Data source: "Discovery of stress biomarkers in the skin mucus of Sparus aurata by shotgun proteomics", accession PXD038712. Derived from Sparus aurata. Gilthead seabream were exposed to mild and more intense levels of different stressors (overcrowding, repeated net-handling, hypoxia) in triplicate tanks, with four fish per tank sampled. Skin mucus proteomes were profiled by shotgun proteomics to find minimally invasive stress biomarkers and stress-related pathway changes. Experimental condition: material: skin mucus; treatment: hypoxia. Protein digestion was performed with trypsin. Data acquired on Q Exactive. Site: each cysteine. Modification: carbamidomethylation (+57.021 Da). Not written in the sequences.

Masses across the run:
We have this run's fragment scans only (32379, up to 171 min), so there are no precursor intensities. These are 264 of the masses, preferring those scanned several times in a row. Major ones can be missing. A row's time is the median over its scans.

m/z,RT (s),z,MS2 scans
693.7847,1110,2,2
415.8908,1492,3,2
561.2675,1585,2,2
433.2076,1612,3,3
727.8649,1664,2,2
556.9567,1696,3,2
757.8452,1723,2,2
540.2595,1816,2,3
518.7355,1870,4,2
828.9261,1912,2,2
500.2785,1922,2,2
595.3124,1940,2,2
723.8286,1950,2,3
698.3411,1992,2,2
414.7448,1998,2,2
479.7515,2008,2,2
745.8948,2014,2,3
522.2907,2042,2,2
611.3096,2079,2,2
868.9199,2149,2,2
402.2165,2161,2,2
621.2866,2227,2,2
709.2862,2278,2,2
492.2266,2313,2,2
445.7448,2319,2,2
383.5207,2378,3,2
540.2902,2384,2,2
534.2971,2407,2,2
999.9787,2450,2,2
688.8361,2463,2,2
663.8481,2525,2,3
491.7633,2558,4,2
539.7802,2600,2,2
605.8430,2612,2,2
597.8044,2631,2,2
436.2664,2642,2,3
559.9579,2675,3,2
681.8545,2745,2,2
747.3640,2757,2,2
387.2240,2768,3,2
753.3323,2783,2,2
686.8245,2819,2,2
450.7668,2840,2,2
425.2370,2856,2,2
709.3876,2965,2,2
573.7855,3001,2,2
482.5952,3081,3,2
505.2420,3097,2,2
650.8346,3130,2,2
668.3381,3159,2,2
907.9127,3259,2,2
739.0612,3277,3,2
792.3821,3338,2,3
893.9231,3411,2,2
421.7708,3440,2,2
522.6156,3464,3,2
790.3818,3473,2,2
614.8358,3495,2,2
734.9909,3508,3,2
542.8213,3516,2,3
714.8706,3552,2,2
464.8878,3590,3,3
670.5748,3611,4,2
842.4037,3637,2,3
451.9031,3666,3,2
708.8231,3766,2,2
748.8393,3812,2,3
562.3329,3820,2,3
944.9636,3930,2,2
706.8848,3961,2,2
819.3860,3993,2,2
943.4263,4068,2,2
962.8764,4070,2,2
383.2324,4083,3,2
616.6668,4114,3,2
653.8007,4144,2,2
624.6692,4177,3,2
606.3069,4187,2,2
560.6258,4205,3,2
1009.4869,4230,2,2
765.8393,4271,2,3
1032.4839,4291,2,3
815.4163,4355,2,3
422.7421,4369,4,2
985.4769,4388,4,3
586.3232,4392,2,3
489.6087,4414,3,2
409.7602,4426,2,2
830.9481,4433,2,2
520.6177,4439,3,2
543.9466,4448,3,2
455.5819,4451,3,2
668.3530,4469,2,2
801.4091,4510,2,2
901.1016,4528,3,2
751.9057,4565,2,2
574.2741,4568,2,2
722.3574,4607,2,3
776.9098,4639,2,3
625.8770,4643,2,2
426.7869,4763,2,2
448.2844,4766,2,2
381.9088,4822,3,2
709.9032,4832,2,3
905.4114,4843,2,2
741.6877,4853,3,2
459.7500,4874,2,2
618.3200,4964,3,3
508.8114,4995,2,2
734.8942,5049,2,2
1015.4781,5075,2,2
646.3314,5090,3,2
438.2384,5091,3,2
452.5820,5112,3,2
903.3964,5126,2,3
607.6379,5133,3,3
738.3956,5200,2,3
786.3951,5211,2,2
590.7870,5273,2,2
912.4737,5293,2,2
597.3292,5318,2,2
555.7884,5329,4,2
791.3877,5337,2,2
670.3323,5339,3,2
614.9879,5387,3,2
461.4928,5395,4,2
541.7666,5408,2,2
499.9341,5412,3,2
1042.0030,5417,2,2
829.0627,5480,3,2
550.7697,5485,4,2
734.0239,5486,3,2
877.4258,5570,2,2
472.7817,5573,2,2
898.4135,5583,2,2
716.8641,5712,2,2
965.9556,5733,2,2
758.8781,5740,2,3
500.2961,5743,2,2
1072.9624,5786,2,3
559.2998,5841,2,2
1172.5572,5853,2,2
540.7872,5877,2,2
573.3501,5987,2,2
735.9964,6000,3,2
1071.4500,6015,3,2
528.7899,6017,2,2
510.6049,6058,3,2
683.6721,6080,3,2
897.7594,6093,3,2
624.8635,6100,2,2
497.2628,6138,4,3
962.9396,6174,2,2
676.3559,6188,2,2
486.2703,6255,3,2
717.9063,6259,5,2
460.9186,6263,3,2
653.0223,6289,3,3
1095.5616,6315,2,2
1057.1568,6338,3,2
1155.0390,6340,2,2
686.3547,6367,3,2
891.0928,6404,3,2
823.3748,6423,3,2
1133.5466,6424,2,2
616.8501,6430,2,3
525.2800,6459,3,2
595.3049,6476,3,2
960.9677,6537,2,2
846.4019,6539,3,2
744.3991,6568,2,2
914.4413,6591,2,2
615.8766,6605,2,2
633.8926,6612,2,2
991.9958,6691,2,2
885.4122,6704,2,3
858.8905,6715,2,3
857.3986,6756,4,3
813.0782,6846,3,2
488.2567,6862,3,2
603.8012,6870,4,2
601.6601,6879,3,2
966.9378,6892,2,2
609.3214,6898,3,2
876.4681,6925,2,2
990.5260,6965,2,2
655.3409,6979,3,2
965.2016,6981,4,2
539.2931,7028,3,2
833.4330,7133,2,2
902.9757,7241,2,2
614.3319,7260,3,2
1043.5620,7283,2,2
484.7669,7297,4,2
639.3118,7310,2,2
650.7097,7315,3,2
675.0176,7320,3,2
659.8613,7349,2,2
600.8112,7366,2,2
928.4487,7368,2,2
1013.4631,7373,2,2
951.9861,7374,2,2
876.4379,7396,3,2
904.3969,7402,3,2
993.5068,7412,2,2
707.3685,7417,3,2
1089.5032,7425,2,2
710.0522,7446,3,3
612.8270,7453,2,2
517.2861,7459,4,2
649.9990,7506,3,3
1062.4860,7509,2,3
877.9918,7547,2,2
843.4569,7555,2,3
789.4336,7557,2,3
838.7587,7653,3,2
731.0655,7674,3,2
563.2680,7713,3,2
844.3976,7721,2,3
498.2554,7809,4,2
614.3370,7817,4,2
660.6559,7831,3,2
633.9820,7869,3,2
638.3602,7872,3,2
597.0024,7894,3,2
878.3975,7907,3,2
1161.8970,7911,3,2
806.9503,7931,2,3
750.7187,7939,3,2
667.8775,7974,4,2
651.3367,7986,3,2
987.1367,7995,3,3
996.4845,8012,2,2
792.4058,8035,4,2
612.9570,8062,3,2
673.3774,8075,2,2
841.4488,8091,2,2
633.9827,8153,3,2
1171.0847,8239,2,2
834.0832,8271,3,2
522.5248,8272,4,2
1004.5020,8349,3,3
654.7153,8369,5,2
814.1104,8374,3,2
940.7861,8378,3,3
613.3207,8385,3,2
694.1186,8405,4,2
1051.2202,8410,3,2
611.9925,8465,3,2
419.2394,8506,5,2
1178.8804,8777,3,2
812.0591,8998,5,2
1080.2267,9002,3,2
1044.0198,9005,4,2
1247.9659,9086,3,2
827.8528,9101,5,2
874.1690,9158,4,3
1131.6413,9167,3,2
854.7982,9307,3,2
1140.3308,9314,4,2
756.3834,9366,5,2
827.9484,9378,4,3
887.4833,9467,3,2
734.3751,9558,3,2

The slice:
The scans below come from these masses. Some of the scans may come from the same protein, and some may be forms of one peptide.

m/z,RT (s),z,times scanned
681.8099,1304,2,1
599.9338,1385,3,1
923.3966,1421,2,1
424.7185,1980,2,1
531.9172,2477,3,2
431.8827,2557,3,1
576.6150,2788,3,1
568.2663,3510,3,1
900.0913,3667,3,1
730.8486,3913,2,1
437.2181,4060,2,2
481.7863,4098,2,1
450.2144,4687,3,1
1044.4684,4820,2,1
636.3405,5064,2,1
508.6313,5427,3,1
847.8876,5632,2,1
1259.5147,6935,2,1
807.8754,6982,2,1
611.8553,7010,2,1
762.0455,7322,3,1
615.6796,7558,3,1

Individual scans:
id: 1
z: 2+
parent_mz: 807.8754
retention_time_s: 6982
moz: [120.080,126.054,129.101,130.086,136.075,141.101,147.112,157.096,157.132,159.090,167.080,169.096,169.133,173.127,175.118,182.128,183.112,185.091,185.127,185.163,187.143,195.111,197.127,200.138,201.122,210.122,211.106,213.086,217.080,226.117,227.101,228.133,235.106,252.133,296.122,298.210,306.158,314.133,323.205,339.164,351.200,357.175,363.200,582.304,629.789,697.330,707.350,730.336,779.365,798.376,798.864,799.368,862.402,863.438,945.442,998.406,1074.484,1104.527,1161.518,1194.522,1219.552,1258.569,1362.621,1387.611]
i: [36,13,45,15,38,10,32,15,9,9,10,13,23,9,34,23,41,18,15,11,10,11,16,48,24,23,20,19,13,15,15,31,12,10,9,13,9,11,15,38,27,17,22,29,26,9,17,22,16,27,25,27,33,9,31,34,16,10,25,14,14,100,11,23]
Likeliest peptide: QVEPSEFTDYIMR
Reliability: near certain
Assignments:
* 120.08 = immonium F
* 136.08 = immonium Y
* 157.10 = internal PS-CO
* 167.08 = internal PS-H2O
* 175.12 = y1
* 185.09 = internal PS
* 200.14 = a2
* 210.12 = b2-H2O
* 211.11 = b2-NH3
* 217.08 = internal SE
* 227.10 = internal EP
* 228.13 = b2
* 296.12 = internal EPS-H2O
* 306.16 = y2
* 314.13 = internal EPS
* 339.16 = b3-H2O
* 357.18 = b3
* 582.30 = y4
* 629.79 = y10(2+)
* 697.33 = y5
* 798.38 = y6
* 798.86 = prec-H2O(2+)
* 799.37 = prec-H2O(2+) isotope
* 945.44 = y7
* 1074.48 = y8
* 1161.52 = y9
* 1258.57 = y10
* 1387.61 = y11

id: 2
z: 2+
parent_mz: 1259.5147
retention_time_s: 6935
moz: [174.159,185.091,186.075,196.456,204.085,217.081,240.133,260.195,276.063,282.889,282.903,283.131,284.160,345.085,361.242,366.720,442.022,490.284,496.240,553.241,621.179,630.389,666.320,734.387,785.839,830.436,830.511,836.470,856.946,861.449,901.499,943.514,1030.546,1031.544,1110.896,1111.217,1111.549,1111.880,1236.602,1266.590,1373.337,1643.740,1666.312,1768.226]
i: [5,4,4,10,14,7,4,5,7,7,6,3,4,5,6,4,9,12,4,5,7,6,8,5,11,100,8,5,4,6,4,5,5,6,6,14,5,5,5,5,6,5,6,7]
Likeliest peptide: unidentified

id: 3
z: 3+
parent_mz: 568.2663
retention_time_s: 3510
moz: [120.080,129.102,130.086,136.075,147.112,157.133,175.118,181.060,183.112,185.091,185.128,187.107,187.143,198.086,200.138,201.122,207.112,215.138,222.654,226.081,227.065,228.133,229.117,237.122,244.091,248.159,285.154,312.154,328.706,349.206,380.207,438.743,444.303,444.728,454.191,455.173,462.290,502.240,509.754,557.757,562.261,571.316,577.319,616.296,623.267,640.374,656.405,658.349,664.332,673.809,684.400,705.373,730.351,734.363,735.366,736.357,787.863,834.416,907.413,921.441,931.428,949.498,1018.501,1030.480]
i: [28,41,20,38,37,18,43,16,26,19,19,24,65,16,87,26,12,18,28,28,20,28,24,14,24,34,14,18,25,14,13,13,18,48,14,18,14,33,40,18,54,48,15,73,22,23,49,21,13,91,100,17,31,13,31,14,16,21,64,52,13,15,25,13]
Likeliest peptide: QDIDVEDEEADLRR
Reliability: near certain
Assignments:
* 175.12 = y1
* 222.65 = y3(2+)
* 226.08 = b2-H2O
* 227.07 = b2-NH3
* 244.09 = b2
* 380.21 = y6(2+)
* 444.30 = y3
* 444.73 = y7(2+)
* 454.19 = b4-H2O
* 455.17 = b4-NH3
* 502.24 = y8(2+)
* 557.76 = y9-H2O(2+)
* 562.26 = prec-H2O(3+)
* 616.30 = y10(2+)
* 673.81 = y11(2+)
* 730.35 = y12(2+)
* 787.86 = y13(2+)
Likely interfering peptide: ALRETLPSEQDLTTK/3 at m/z 567.97, with y1 147.11, b2 185.13, y2 248.16, y3 349.21, y4 462.29, b5 571.32, y5 577.32, b6 684.40, y6 705.37, y7 834.42, y8 921.44, y9 1018.50

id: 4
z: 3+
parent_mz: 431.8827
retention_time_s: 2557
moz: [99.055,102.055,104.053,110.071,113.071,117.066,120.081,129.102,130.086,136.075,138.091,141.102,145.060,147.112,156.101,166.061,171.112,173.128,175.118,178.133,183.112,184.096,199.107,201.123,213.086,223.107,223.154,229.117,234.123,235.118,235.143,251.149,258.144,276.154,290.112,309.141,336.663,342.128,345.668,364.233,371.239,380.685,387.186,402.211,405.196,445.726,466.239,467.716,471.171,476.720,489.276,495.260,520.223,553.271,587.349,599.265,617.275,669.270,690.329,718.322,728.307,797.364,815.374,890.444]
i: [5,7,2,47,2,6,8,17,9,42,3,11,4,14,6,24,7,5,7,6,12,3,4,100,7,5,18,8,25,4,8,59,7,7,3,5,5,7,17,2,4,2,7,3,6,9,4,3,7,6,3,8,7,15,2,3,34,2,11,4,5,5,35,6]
Likeliest peptide: DLLHPTPDEEK
Reliability: near certain
Assignments:
* 102.06 = immonium E
* 110.07 = immonium H
* 129.10 = y1-H2O
* 130.09 = y1-NH3
* 147.11 = y1
* 171.11 = internal PT-CO
* 199.11 = internal PT
* 201.12 = a2
* 213.09 = internal PD
* 223.15 = internal LH-CO
* 229.12 = b2
* 235.12 = internal HP
* 251.15 = internal LH
* 258.14 = y2-H2O
* 276.15 = y2
* 309.14 = y5(2+)
* 342.13 = internal PDE
* 364.23 = internal LLH
* 387.19 = y3-H2O
* 405.20 = y3
* 467.72 = y8-H2O(2+)
* 471.17 = internal PDEE
* 476.72 = y8(2+)
* 520.22 = y4
* 599.27 = y5-H2O
* 617.28 = y5
* 669.27 = internal PTPDEE
* 718.32 = y6
* 797.36 = y7-H2O
* 815.37 = y7

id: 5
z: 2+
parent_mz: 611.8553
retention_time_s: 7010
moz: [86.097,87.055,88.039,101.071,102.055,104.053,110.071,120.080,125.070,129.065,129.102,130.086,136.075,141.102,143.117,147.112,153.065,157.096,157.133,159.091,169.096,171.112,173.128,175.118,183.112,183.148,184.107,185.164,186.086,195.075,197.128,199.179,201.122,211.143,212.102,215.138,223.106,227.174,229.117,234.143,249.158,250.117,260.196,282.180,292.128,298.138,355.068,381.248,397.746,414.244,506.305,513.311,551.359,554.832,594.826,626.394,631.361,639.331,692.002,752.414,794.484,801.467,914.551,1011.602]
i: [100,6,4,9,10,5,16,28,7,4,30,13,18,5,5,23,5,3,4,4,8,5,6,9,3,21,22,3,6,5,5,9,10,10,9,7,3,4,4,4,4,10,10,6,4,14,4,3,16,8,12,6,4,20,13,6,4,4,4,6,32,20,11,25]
Likeliest peptide: NPPLGLEEILK
Reliability: near certain
Assignments:
* 86.10 = immonium L/I
* 87.06 = a1
* 102.06 = immonium E
* 129.10 = y1-H2O
* 130.09 = y1-NH3
* 143.12 = internal LG-CO
* 147.11 = y1
* 171.11 = internal LG
* 183.15 = internal PL-CO
* 184.11 = a2
* 195.08 = b2-NH3
* 199.18 = internal IL-CO
* 211.14 = internal PL
* 212.10 = b2
* 227.17 = internal IL
* 260.20 = y2
* 292.13 = b3-NH3
* 381.25 = internal PLGL
* 506.31 = y9(2+)
* 554.83 = y10(2+)
* 631.36 = y5
* 639.33 = internal PLGLEE
* 801.47 = y7
* 914.55 = y8
* 1011.60 = y9

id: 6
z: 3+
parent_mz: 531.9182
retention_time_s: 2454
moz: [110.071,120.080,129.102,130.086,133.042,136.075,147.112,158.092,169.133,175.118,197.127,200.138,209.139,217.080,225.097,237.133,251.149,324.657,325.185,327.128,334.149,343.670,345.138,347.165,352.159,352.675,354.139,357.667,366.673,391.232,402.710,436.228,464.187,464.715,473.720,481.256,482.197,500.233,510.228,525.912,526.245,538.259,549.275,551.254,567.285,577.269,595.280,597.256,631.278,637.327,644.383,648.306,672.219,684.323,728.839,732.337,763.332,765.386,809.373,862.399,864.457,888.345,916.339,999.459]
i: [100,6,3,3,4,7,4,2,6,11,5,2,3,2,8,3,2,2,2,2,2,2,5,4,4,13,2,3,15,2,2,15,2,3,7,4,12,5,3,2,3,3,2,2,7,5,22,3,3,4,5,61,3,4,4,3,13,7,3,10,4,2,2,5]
Likeliest peptide: HSEQIHVDPDNFR
Reliability: near certain
Assignments:
* 110.07 = immonium H
* 120.08 = immonium F
* 158.09 = y1-NH3
* 175.12 = y1
* 209.14 = internal HV-CO
* 217.08 = internal SE
* 225.10 = b2
* 237.13 = internal HV
* 251.15 = internal IH
* 324.66 = y5(2+)
* 327.13 = internal PDN
* 345.14 = internal SEQ
* 352.16 = internal HVD
* 354.14 = b3
* 357.67 = b6-H2O(2+)
* 366.67 = b6(2+)
* 436.23 = y3
* 464.19 = b4-H2O
* 464.72 = b8-H2O(2+)
* 473.72 = b8(2+)
* 482.20 = b4
* 500.23 = y8(2+)
* 525.91 = prec-H2O(3+)
* 526.25 = prec-NH3(3+)
* 551.25 = y4
* 567.29 = a5
* 577.27 = b5-H2O
* 595.28 = b5
* 631.28 = y5-NH3
* 648.31 = y5
* 728.84 = y12(2+)
* 732.34 = b6
* 763.33 = y6
* 862.40 = y7
* 999.46 = y8
Likely interfering peptide: VPVQVAYER/2 at m/z 530.79, with b2 197.13, y4 538.26, y5 637.33, y6 765.39, y7 864.46

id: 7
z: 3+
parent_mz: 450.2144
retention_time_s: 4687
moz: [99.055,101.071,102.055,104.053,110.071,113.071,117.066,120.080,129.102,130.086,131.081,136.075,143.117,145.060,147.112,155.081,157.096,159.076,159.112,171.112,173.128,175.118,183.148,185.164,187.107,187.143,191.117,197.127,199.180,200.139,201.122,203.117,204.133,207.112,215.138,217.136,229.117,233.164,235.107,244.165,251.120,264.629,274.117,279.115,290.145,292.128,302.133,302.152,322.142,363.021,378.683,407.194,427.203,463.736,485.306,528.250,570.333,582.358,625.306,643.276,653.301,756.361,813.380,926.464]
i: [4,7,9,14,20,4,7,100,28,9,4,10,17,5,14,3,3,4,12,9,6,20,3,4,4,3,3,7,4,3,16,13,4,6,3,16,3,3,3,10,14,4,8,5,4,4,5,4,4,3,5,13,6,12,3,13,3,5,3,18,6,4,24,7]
Likeliest peptide: GSFMLGLDTHDR
Reliability: near certain
Assignments:
* 104.05 = immonium M
* 110.07 = immonium H
* 117.07 = a2
* 120.08 = immonium F
* 143.12 = internal LG-CO
* 145.06 = b2
* 171.11 = internal LG
* 175.12 = y1
* 201.12 = internal LD-CO
* 207.11 = internal SF-CO
* 229.12 = internal LD
* 235.11 = internal SF
* 251.12 = internal FM-CO
* 264.63 = y4(2+)
* 274.12 = b3-H2O
* 279.12 = internal FM
* 290.15 = y2
* 292.13 = b3
* 302.15 = internal MLG
* 322.14 = y5(2+)
* 378.68 = y6(2+)
* 407.19 = y7(2+)
* 427.20 = y3
* 463.74 = y8(2+)
* 528.25 = y4
* 643.28 = y5
* 756.36 = y6
* 813.38 = y7
* 926.46 = y8

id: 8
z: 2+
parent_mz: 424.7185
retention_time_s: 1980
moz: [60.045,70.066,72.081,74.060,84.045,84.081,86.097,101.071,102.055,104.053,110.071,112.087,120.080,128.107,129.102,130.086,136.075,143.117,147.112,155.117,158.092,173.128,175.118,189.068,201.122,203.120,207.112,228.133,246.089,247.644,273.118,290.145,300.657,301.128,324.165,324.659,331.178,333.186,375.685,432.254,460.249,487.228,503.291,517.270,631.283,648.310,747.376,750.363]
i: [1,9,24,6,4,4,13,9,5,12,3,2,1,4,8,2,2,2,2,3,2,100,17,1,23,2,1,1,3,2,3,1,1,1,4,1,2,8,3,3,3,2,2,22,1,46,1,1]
Likeliest peptide: TVMGGLDR
Reliability: near certain
Assignments:
* 72.08 = immonium V
* 74.06 = a1
* 86.10 = immonium L/I
* 104.05 = immonium M
* 112.09 = immonium R-NH3
* 158.09 = y1-NH3
* 173.13 = a2
* 175.12 = y1
* 189.07 = internal MG
* 201.12 = b2
* 228.13 = internal GGL
* 246.09 = internal MGG
* 273.12 = y2-NH3
* 290.15 = y2
* 324.66 = y6(2+)
* 460.25 = y4
* 517.27 = y5
* 631.28 = y6-NH3
* 648.31 = y6
* 747.38 = y7

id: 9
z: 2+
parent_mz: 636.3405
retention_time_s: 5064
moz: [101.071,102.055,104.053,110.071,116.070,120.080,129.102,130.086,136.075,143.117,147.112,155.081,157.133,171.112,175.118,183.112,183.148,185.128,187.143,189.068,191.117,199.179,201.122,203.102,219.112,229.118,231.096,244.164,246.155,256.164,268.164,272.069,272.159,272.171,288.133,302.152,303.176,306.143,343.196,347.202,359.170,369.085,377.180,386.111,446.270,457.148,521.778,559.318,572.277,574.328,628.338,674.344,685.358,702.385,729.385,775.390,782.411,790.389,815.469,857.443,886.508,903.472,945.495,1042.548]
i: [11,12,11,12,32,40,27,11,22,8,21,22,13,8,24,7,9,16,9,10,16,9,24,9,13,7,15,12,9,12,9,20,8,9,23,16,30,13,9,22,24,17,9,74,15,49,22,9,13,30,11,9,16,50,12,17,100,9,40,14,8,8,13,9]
Likeliest peptide: AFSALPIGPDQR
Reliability: near certain
Assignments:
* 101.07 = immonium Q
* 120.08 = immonium F
* 175.12 = y1
* 191.12 = a2
* 219.11 = b2
* 268.16 = internal PIG
* 272.16 = internal SAL
* 288.13 = b3-H2O
* 303.18 = y2
* 306.14 = b3
* 359.17 = b4-H2O
* 377.18 = b4
* 572.28 = y5
* 685.36 = y6
* 782.41 = y7

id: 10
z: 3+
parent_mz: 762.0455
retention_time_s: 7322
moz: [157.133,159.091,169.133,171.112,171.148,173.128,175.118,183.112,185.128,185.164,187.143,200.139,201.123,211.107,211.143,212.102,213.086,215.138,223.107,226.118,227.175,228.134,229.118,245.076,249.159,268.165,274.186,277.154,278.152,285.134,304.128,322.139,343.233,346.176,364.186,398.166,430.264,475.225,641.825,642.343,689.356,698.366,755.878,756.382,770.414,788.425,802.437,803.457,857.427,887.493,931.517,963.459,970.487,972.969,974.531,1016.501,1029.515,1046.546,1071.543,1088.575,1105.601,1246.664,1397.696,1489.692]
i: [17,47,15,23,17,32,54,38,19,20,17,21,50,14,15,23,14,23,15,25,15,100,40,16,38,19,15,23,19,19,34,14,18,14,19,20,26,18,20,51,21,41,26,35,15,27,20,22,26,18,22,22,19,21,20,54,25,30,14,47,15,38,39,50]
Likeliest peptide: INIAVFHPNFDPNYPDSPVK
Reliability: very likely
Assignments:
* 200.14 = a2
* 211.11 = b2-NH3
* 228.13 = b2
* 343.23 = y3
* 430.26 = y4
* 642.34 = y6
* 963.46 = y17-H2O(2+)
* 1016.50 = y9
* 1489.69 = y13

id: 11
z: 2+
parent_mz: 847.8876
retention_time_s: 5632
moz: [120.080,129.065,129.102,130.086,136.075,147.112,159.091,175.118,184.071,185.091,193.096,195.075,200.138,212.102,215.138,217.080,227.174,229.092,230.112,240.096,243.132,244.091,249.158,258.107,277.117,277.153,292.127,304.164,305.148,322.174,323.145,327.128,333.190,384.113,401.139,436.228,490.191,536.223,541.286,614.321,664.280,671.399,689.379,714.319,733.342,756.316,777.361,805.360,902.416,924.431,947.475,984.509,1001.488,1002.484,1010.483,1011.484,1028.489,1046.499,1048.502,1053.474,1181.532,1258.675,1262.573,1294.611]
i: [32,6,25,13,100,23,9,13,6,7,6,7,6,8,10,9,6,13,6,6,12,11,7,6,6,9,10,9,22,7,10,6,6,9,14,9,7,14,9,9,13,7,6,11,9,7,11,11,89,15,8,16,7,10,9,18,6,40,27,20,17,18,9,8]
Likeliest peptide: NNGDIQEFLQSCGGR
Reliability: very likely
Assignments:
* 120.08 = immonium F
* 175.12 = y1
* 229.09 = b2
* 384.11 = b4-NH3
* 401.14 = b4
* 536.22 = y5
* 664.28 = y6
* 777.36 = y7
* 924.43 = y8
* 1053.47 = y9
* 1181.53 = y10
* 1294.61 = y11

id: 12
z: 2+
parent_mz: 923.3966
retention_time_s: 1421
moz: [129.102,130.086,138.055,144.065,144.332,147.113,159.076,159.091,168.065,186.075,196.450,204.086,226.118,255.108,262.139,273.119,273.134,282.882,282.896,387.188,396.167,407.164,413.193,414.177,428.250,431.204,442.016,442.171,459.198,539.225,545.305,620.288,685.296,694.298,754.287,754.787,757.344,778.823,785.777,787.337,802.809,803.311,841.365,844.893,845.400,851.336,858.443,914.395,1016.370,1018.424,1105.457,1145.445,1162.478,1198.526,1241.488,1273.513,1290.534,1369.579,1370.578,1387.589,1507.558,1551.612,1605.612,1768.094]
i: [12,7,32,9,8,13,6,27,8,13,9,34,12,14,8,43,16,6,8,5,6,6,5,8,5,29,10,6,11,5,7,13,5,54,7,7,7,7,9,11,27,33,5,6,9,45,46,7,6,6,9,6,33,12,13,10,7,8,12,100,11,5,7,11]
Likeliest peptide: ASNWPQGSCTHTQEDK
Reliability: near certain
Assignments:
* 129.10 = y1-H2O
* 130.09 = y1-NH3
* 147.11 = y1
* 159.08 = b2
* 159.09 = immonium W
* 226.12 = internal PQ
* 255.11 = b3-H2O
* 262.14 = y2
* 273.12 = b3
* 431.20 = a4
* 442.17 = b4-NH3
* 459.20 = b4
* 539.23 = b5-NH3
* 620.29 = y5
* 685.30 = y12-H2O(2+)
* 694.30 = y12(2+)
* 757.34 = y6
* 778.82 = y13-NH3(2+)
* 787.34 = y13(2+)
* 841.37 = y7-NH3
* 914.40 = prec-H2O(2+)
* 1018.42 = y8
* 1105.46 = y9
* 1145.45 = y10-NH3
* 1162.48 = y10
* 1273.51 = y11-NH3
* 1290.53 = y11
* 1369.58 = y12-H2O
* 1370.58 = y12-H2O isotope
* 1387.59 = y12

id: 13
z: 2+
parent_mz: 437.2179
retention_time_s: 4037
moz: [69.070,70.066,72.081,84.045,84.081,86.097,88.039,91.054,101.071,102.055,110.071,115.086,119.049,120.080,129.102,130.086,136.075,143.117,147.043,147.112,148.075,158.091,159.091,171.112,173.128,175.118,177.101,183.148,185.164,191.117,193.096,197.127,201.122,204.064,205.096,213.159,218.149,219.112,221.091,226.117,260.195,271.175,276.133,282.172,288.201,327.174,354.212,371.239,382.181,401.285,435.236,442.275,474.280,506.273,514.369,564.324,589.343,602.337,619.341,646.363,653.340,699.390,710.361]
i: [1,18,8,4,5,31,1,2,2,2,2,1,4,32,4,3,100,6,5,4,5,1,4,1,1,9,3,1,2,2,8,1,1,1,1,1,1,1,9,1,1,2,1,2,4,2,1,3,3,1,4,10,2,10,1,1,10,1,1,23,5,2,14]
Likeliest peptide: ETHACKK
Reliability: toss-up
Assignments:
* 84.05 = immonium E-H2O
* 84.08 = immonium K-NH3
* 102.06 = a1
* 110.07 = immonium H
* 129.10 = y1-H2O
* 130.09 = y1-NH3
* 147.11 = y1
* 435.24 = y3
* 506.27 = y4

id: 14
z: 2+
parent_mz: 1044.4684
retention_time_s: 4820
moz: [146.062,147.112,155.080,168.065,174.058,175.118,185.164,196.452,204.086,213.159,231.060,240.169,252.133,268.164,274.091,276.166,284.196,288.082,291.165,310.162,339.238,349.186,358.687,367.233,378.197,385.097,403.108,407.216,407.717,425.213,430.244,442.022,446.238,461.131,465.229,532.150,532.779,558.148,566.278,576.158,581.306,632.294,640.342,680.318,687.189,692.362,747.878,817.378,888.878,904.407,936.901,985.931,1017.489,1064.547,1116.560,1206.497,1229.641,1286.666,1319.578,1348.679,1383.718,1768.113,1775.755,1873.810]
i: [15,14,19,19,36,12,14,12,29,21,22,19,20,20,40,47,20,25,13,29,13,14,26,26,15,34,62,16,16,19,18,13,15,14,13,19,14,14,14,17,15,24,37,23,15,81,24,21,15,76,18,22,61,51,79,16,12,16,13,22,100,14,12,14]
Likeliest peptide: [Acetyl]-MDDGDEPGIVLSHNTSSGSK
Reliability: very likely
Assignments:
* 146.06 = a1
* 147.11 = y1
* 155.08 = internal PG
* 174.06 = b1
* 185.16 = internal IV-CO
* 213.16 = internal IV
* 231.06 = internal DD
* 268.16 = internal PGI
* 288.08 = internal DDG
* 291.17 = y3
* 367.23 = internal PGIV
* 378.20 = y4
* 403.11 = internal DDGD
* 461.13 = b4
* 465.23 = y5
* 558.15 = b5-H2O
* 566.28 = y6
* 576.16 = b5
* 680.32 = y7
* 687.19 = b6-H2O
* 692.36 = y14(2+)
* 747.88 = y15-H2O(2+)
* 817.38 = y8
* 904.41 = y9
* 1017.49 = y10
* 1116.56 = y11
* 1229.64 = y12
* 1286.67 = y13
* 1383.72 = y14

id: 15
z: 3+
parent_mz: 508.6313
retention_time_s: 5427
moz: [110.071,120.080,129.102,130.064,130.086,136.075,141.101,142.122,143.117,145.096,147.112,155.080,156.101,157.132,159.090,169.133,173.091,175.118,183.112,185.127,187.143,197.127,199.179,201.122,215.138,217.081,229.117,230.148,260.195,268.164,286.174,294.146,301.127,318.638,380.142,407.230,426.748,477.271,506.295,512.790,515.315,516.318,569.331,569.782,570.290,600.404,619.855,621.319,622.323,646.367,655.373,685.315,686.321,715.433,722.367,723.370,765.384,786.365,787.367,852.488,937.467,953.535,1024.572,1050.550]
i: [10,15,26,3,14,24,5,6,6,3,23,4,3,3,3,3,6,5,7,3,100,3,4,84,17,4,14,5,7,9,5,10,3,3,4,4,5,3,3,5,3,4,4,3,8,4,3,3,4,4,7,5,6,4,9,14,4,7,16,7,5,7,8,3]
Likeliest peptide: TIATIATHDVQLLK
Reliability: near certain
Assignments:
* 110.07 = immonium H
* 129.10 = y1-H2O
* 130.09 = y1-NH3
* 145.10 = internal AT-CO
* 147.11 = y1
* 155.08 = internal AT-H2O
* 157.13 = internal IA-CO
* 173.09 = internal AT
* 185.13 = internal IA
* 187.14 = y3(2+)
* 197.13 = b2-H2O
* 215.14 = b2
* 260.20 = y2
* 268.16 = b3-H2O
* 286.17 = b3
* 426.75 = y7(2+)
* 477.27 = y8(2+)
* 512.79 = y9(2+)
* 569.33 = y10(2+)
* 600.40 = y5
* 619.86 = y11(2+)
* 646.37 = y12-H2O(2+)
* 655.37 = y12(2+)
* 715.43 = y6
* 852.49 = y7
* 953.54 = y8
* 1024.57 = y9

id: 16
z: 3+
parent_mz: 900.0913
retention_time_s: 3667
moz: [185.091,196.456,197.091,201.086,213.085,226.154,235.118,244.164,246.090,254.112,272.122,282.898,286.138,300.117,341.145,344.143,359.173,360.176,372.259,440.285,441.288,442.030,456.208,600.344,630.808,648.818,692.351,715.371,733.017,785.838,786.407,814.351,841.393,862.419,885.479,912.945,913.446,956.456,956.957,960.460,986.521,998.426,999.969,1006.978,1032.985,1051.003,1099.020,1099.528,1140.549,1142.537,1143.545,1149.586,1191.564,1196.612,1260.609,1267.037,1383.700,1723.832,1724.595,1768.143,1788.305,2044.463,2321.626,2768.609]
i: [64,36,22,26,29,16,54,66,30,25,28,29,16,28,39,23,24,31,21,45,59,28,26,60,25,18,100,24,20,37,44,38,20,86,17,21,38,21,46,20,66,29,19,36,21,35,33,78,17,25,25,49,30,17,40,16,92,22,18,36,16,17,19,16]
Likeliest peptide: ETSPSPSTSTPQDPHYTVADGGTLPR
Reliability: near certain
Assignments:
* 213.09 = b2-H2O
* 254.11 = internal SPS-H2O
* 272.12 = internal SPS
* 286.14 = internal TSP
* 300.12 = b3-H2O
* 341.15 = internal PQD
* 600.34 = y6
* 692.35 = y13(2+)
* 715.37 = y7
* 786.41 = y8
* 862.42 = y16(2+)
* 885.48 = y9
* 912.95 = y17(2+)
* 913.45 = y17(2+) isotope
* 956.46 = y18(2+)
* 956.96 = y18(2+) isotope
* 986.52 = y10
* 1006.98 = y19(2+)
* 1099.02 = y21(2+)
* 1099.53 = y21(2+) isotope
* 1142.54 = y22(2+)
* 1149.59 = y11
* 1383.70 = y13
* 1723.83 = y16

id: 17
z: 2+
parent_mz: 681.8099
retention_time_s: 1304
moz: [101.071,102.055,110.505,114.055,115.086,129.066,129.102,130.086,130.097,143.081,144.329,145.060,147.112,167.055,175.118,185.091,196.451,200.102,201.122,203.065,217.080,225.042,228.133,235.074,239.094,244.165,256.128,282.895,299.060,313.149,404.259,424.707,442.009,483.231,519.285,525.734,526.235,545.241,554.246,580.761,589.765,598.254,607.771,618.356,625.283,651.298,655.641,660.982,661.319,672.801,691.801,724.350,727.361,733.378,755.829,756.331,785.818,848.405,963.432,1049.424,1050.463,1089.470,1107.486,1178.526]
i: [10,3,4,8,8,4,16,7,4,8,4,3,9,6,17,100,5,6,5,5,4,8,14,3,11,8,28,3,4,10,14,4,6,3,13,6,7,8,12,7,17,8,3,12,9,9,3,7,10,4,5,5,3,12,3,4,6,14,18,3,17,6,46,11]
Likeliest peptide: [Acetyl]-AAAGSDDDVDTKR
Reliability: near certain
Assignments:
* 101.07 = internal AG-CO
* 114.06 = b1
* 115.09 = internal AA-CO
* 129.07 = internal AG
* 143.08 = internal AA
* 145.06 = internal GS
* 175.12 = y1
* 185.09 = b2
* 200.10 = internal AAG
* 203.07 = internal SD
* 217.08 = internal DT
* 228.13 = a3
* 256.13 = b3
* 313.15 = b4
* 404.26 = y3
* 424.71 = y7(2+)
* 519.29 = y4
* 525.73 = y9(2+)
* 526.24 = y9(2+) isotope
* 545.24 = y10-H2O(2+)
* 554.25 = y10(2+)
* 580.76 = y11-H2O(2+)
* 589.77 = y11(2+)
* 618.36 = y5
* 625.28 = y12(2+)
* 672.80 = prec-H2O(2+)
* 733.38 = y6
* 848.41 = y7
* 963.43 = y8
* 1050.46 = y9
* 1089.47 = y10-H2O
* 1107.49 = y10
* 1178.53 = y11

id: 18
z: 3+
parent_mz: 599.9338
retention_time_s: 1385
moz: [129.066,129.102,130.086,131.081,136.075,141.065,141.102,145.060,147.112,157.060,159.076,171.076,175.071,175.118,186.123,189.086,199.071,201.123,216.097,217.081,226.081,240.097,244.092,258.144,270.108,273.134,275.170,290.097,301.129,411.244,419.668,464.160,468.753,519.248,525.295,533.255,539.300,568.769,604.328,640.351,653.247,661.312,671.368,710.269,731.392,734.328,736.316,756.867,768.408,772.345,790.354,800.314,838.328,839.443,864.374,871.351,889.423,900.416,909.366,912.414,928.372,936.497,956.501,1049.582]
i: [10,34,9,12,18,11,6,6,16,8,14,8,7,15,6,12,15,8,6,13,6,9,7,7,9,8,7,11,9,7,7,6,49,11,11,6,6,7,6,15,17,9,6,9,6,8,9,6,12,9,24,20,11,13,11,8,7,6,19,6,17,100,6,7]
Likeliest peptide: NEEHAEQAVEQEEQK
Reliability: near certain
Assignments:
* 129.10 = y1-H2O
* 130.09 = y1-NH3
* 147.11 = y1
* 216.10 = a2
* 226.08 = b2-H2O
* 244.09 = b2
* 258.14 = y2-NH3
* 275.17 = y2
* 419.67 = b7(2+)
* 533.26 = y4
* 661.31 = y5
* 710.27 = b6
* 772.35 = y6-H2O
* 790.35 = y6
* 838.33 = b7
* 889.42 = y7
* 909.37 = b8
Likely interfering peptide: ASESSSSDLPAQTQHVR/3 at m/z 600.62, with b2 159.08, y1 175.12, y3 411.24, y4 539.30, y5 640.35, y6 768.41, y7 839.44, y8 936.50, y9 1049.58

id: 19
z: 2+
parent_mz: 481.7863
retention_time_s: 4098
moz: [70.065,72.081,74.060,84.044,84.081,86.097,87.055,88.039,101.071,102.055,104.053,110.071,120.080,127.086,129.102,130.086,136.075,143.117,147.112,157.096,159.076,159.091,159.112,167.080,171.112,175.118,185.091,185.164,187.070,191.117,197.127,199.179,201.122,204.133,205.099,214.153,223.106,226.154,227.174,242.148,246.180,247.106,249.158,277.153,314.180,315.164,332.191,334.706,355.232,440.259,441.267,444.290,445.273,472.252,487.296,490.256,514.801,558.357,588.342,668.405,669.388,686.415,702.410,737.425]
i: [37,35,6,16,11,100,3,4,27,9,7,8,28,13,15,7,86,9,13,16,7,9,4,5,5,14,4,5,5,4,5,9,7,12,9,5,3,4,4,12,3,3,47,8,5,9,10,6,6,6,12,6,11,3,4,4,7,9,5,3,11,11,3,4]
Likeliest peptide: YLQILQGK
Reliability: near certain
Assignments:
* 84.04 = immonium Q-NH3
* 84.08 = immonium K-NH3
* 86.10 = immonium L/I
* 101.07 = immonium Q
* 129.10 = y1-H2O
* 130.09 = y1-NH3
* 136.08 = immonium Y
* 147.11 = y1
* 199.18 = internal IL-CO
* 204.13 = y2
* 214.15 = internal LQ-CO
* 227.17 = internal IL
* 242.15 = internal LQ
* 249.16 = a2
* 277.15 = b2
* 314.18 = y3-H2O
* 315.16 = y3-NH3
* 332.19 = y3
* 355.23 = internal LQI
* 445.27 = y4
* 558.36 = y5
* 669.39 = y6-NH3
* 686.42 = y6

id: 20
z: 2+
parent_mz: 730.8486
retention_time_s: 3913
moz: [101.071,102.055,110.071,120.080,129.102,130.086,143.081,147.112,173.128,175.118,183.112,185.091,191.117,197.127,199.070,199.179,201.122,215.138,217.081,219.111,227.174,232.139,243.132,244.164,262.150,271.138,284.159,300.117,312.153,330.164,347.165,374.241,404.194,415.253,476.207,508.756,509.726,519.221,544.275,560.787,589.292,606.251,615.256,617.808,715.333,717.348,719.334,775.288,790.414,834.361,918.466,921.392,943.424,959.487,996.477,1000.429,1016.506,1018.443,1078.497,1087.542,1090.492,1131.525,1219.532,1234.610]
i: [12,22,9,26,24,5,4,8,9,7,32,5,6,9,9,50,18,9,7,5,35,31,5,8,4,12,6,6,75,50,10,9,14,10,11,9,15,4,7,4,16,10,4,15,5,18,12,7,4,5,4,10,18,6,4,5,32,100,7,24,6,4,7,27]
Likeliest peptide: LSEIPSDLSDCPK
Reliability: near certain
Assignments:
* 102.06 = immonium E
* 129.10 = y1-H2O
* 130.09 = y1-NH3
* 147.11 = y1
* 173.13 = a2
* 183.11 = b2-H2O
* 185.09 = internal PS
* 199.07 = internal SE-H2O
* 201.12 = b2
* 215.14 = internal EI-CO
* 217.08 = internal SE
* 243.13 = internal EI
* 244.16 = y2
* 300.12 = internal PSD
* 312.15 = b3-H2O
* 330.16 = b3
* 404.19 = y3
* 509.73 = y9(2+)
* 519.22 = y4
* 606.25 = y5
* 615.26 = internal PSDLSD
* 719.33 = y6
* 834.36 = y7
* 921.39 = y8
* 1000.43 = y9-H2O
* 1018.44 = y9
* 1131.53 = y10

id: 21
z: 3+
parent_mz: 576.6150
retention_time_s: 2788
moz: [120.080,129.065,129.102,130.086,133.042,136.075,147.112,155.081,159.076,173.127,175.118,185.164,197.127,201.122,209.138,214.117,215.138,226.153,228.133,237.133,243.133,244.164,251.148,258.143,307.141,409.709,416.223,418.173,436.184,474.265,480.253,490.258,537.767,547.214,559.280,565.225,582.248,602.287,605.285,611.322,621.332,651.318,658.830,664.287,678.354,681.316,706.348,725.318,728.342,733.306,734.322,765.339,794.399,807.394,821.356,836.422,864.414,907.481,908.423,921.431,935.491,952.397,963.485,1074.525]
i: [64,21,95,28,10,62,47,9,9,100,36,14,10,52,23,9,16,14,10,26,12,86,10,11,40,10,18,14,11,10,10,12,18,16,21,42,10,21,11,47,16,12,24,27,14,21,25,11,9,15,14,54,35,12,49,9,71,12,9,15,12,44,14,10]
Likeliest peptide: VRDTSFTGVTVEECK
Reliability: near certain
Assignments:
* 120.08 = b2-NH3(2+)
* 129.10 = y1-H2O
* 130.09 = y1-NH3
* 133.04 = immonium C(cam)
* 147.11 = y1
* 258.14 = internal TGV
* 307.14 = y2
* 418.17 = y3-H2O
* 436.18 = y3
* 547.21 = y4-H2O
* 559.28 = b5
* 565.23 = y4
* 664.29 = y5
* 678.35 = a6
* 706.35 = b6
* 765.34 = y6
* 807.39 = b7
* 836.42 = a8
* 864.41 = b8
* 921.43 = y8
* 935.49 = a9
* 963.49 = b9
Likely interfering peptide: SLMSEDVTDR/2 at m/z 576.76, with y1 175.12, b2 201.12, y4 490.26, y5 605.29, y6 734.32, y7 821.36, y8 952.40

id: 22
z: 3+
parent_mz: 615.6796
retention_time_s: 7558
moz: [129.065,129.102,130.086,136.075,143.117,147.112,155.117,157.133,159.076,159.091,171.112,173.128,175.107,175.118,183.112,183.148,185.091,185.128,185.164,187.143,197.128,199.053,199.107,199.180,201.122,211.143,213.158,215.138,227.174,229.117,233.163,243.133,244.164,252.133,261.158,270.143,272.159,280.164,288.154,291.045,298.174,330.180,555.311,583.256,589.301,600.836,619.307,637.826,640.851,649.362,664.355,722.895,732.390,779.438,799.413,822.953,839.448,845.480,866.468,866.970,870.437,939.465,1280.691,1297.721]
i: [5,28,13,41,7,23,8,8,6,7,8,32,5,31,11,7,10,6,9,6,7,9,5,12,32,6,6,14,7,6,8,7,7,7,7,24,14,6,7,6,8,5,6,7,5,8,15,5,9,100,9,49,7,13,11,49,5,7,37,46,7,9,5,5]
Likeliest peptide: LSSLFPSLLAEENLRR
Reliability: near certain
Assignments:
* 157.13 = internal LA-CO
* 173.13 = a2
* 175.12 = y1
* 183.11 = b2-H2O
* 185.09 = internal PS
* 185.13 = internal LA
* 199.18 = internal LL-CO
* 201.12 = b2
* 227.17 = internal LL
* 233.16 = internal LF-CO
* 261.16 = internal LF
* 270.14 = b3-H2O
* 280.16 = internal PSL-H2O
* 288.15 = b3
* 298.17 = internal PSL
* 600.84 = y10(2+)
* 640.85 = y11-NH3(2+)
* 649.36 = y11(2+)
* 722.90 = y12(2+)
* 732.39 = b7
* 779.44 = y13(2+)
* 822.95 = y14(2+)
* 845.48 = b8
* 866.47 = y15(2+)
* 866.97 = y15(2+) isotope
* 870.44 = y7-NH3
* 1280.69 = y11-NH3
* 1297.72 = y11

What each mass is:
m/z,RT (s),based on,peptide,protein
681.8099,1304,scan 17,[Acetyl]-AAAGSDDDVDTKR,Uncharacterized LOC115581327 (A0A671UD28)
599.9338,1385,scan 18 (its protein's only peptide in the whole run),NEEHAEQAVEQEEQK,WDR46 (rests on one peptide)
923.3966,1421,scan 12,ASNWPQGSCTHTQEDK,a variant or close relative of F5/8 type C domain-containing protein (A0A671TNG7)
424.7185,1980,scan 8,TVMGGLDR,HBE1
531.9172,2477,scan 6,HSEQIHVDPDNFR,HBE1
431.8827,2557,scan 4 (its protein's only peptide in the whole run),DLLHPTPDEEK,rps27.2 (rests on one peptide)
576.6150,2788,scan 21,VRDTSFTGVTVEECK,UQCC2
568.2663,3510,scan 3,QDIDVEDEEADLRR,ATXN3
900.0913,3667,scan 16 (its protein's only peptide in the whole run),ETSPSPSTSTPQDPHYTVADGGTLPR,MAGI3 (rests on one peptide)
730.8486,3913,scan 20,LSEIPSDLSDCPK,LRRC47
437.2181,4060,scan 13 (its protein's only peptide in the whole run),ETHACKK (only a guess),"NRP2, if the peptide is right (rests on one peptide)"
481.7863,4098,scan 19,YLQILQGK,LRRC47
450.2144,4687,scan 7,GSFMLGLDTHDR,COPS5
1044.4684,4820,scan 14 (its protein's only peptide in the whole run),[Acetyl]-MDDGDEPGIVLSHNTSSGSK,RNF7 (rests on one peptide)
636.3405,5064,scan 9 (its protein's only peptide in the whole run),AFSALPIGPDQR,STX7 (rests on one peptide)
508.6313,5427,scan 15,TIATIATHDVQLLK,LRRC47
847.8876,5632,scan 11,NNGDIQEFLQSCGGR,Uncharacterized LOC115581327 (A0A671UD28)
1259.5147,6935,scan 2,unassigned,-
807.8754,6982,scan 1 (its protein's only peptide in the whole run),QVEPSEFTDYIMR,FKBP9 (rests on one peptide)
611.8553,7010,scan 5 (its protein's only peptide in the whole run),NPPLGLEEILK,HSPBP1 (rests on one peptide)
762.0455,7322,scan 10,INIAVFHPNFDPNYPDSPVK,si:ch73-22o12.1
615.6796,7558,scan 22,LSSLFPSLLAEENLRR,MINPP1

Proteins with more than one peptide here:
- Scans 6 and 8: 2 peptides of Ba1 globin, like (HBE1, A0A671UM87). These scans cover residues 67-74 and 93-105 of its 148 residues.
- Scans 11 and 17: 2 peptides of Uncharacterized LOC115581327 (LOC115581327, A0A671UD28). These scans cover residues 2-14 and 614-628 of its 1410 residues.
- Scans 15, 19 and 20: 3 peptides of Leucine rich repeat containing 47 (LRRC47, A0A671U3E4). These scans cover residues 204-216, 357-370 and 424-431 of its 560 residues.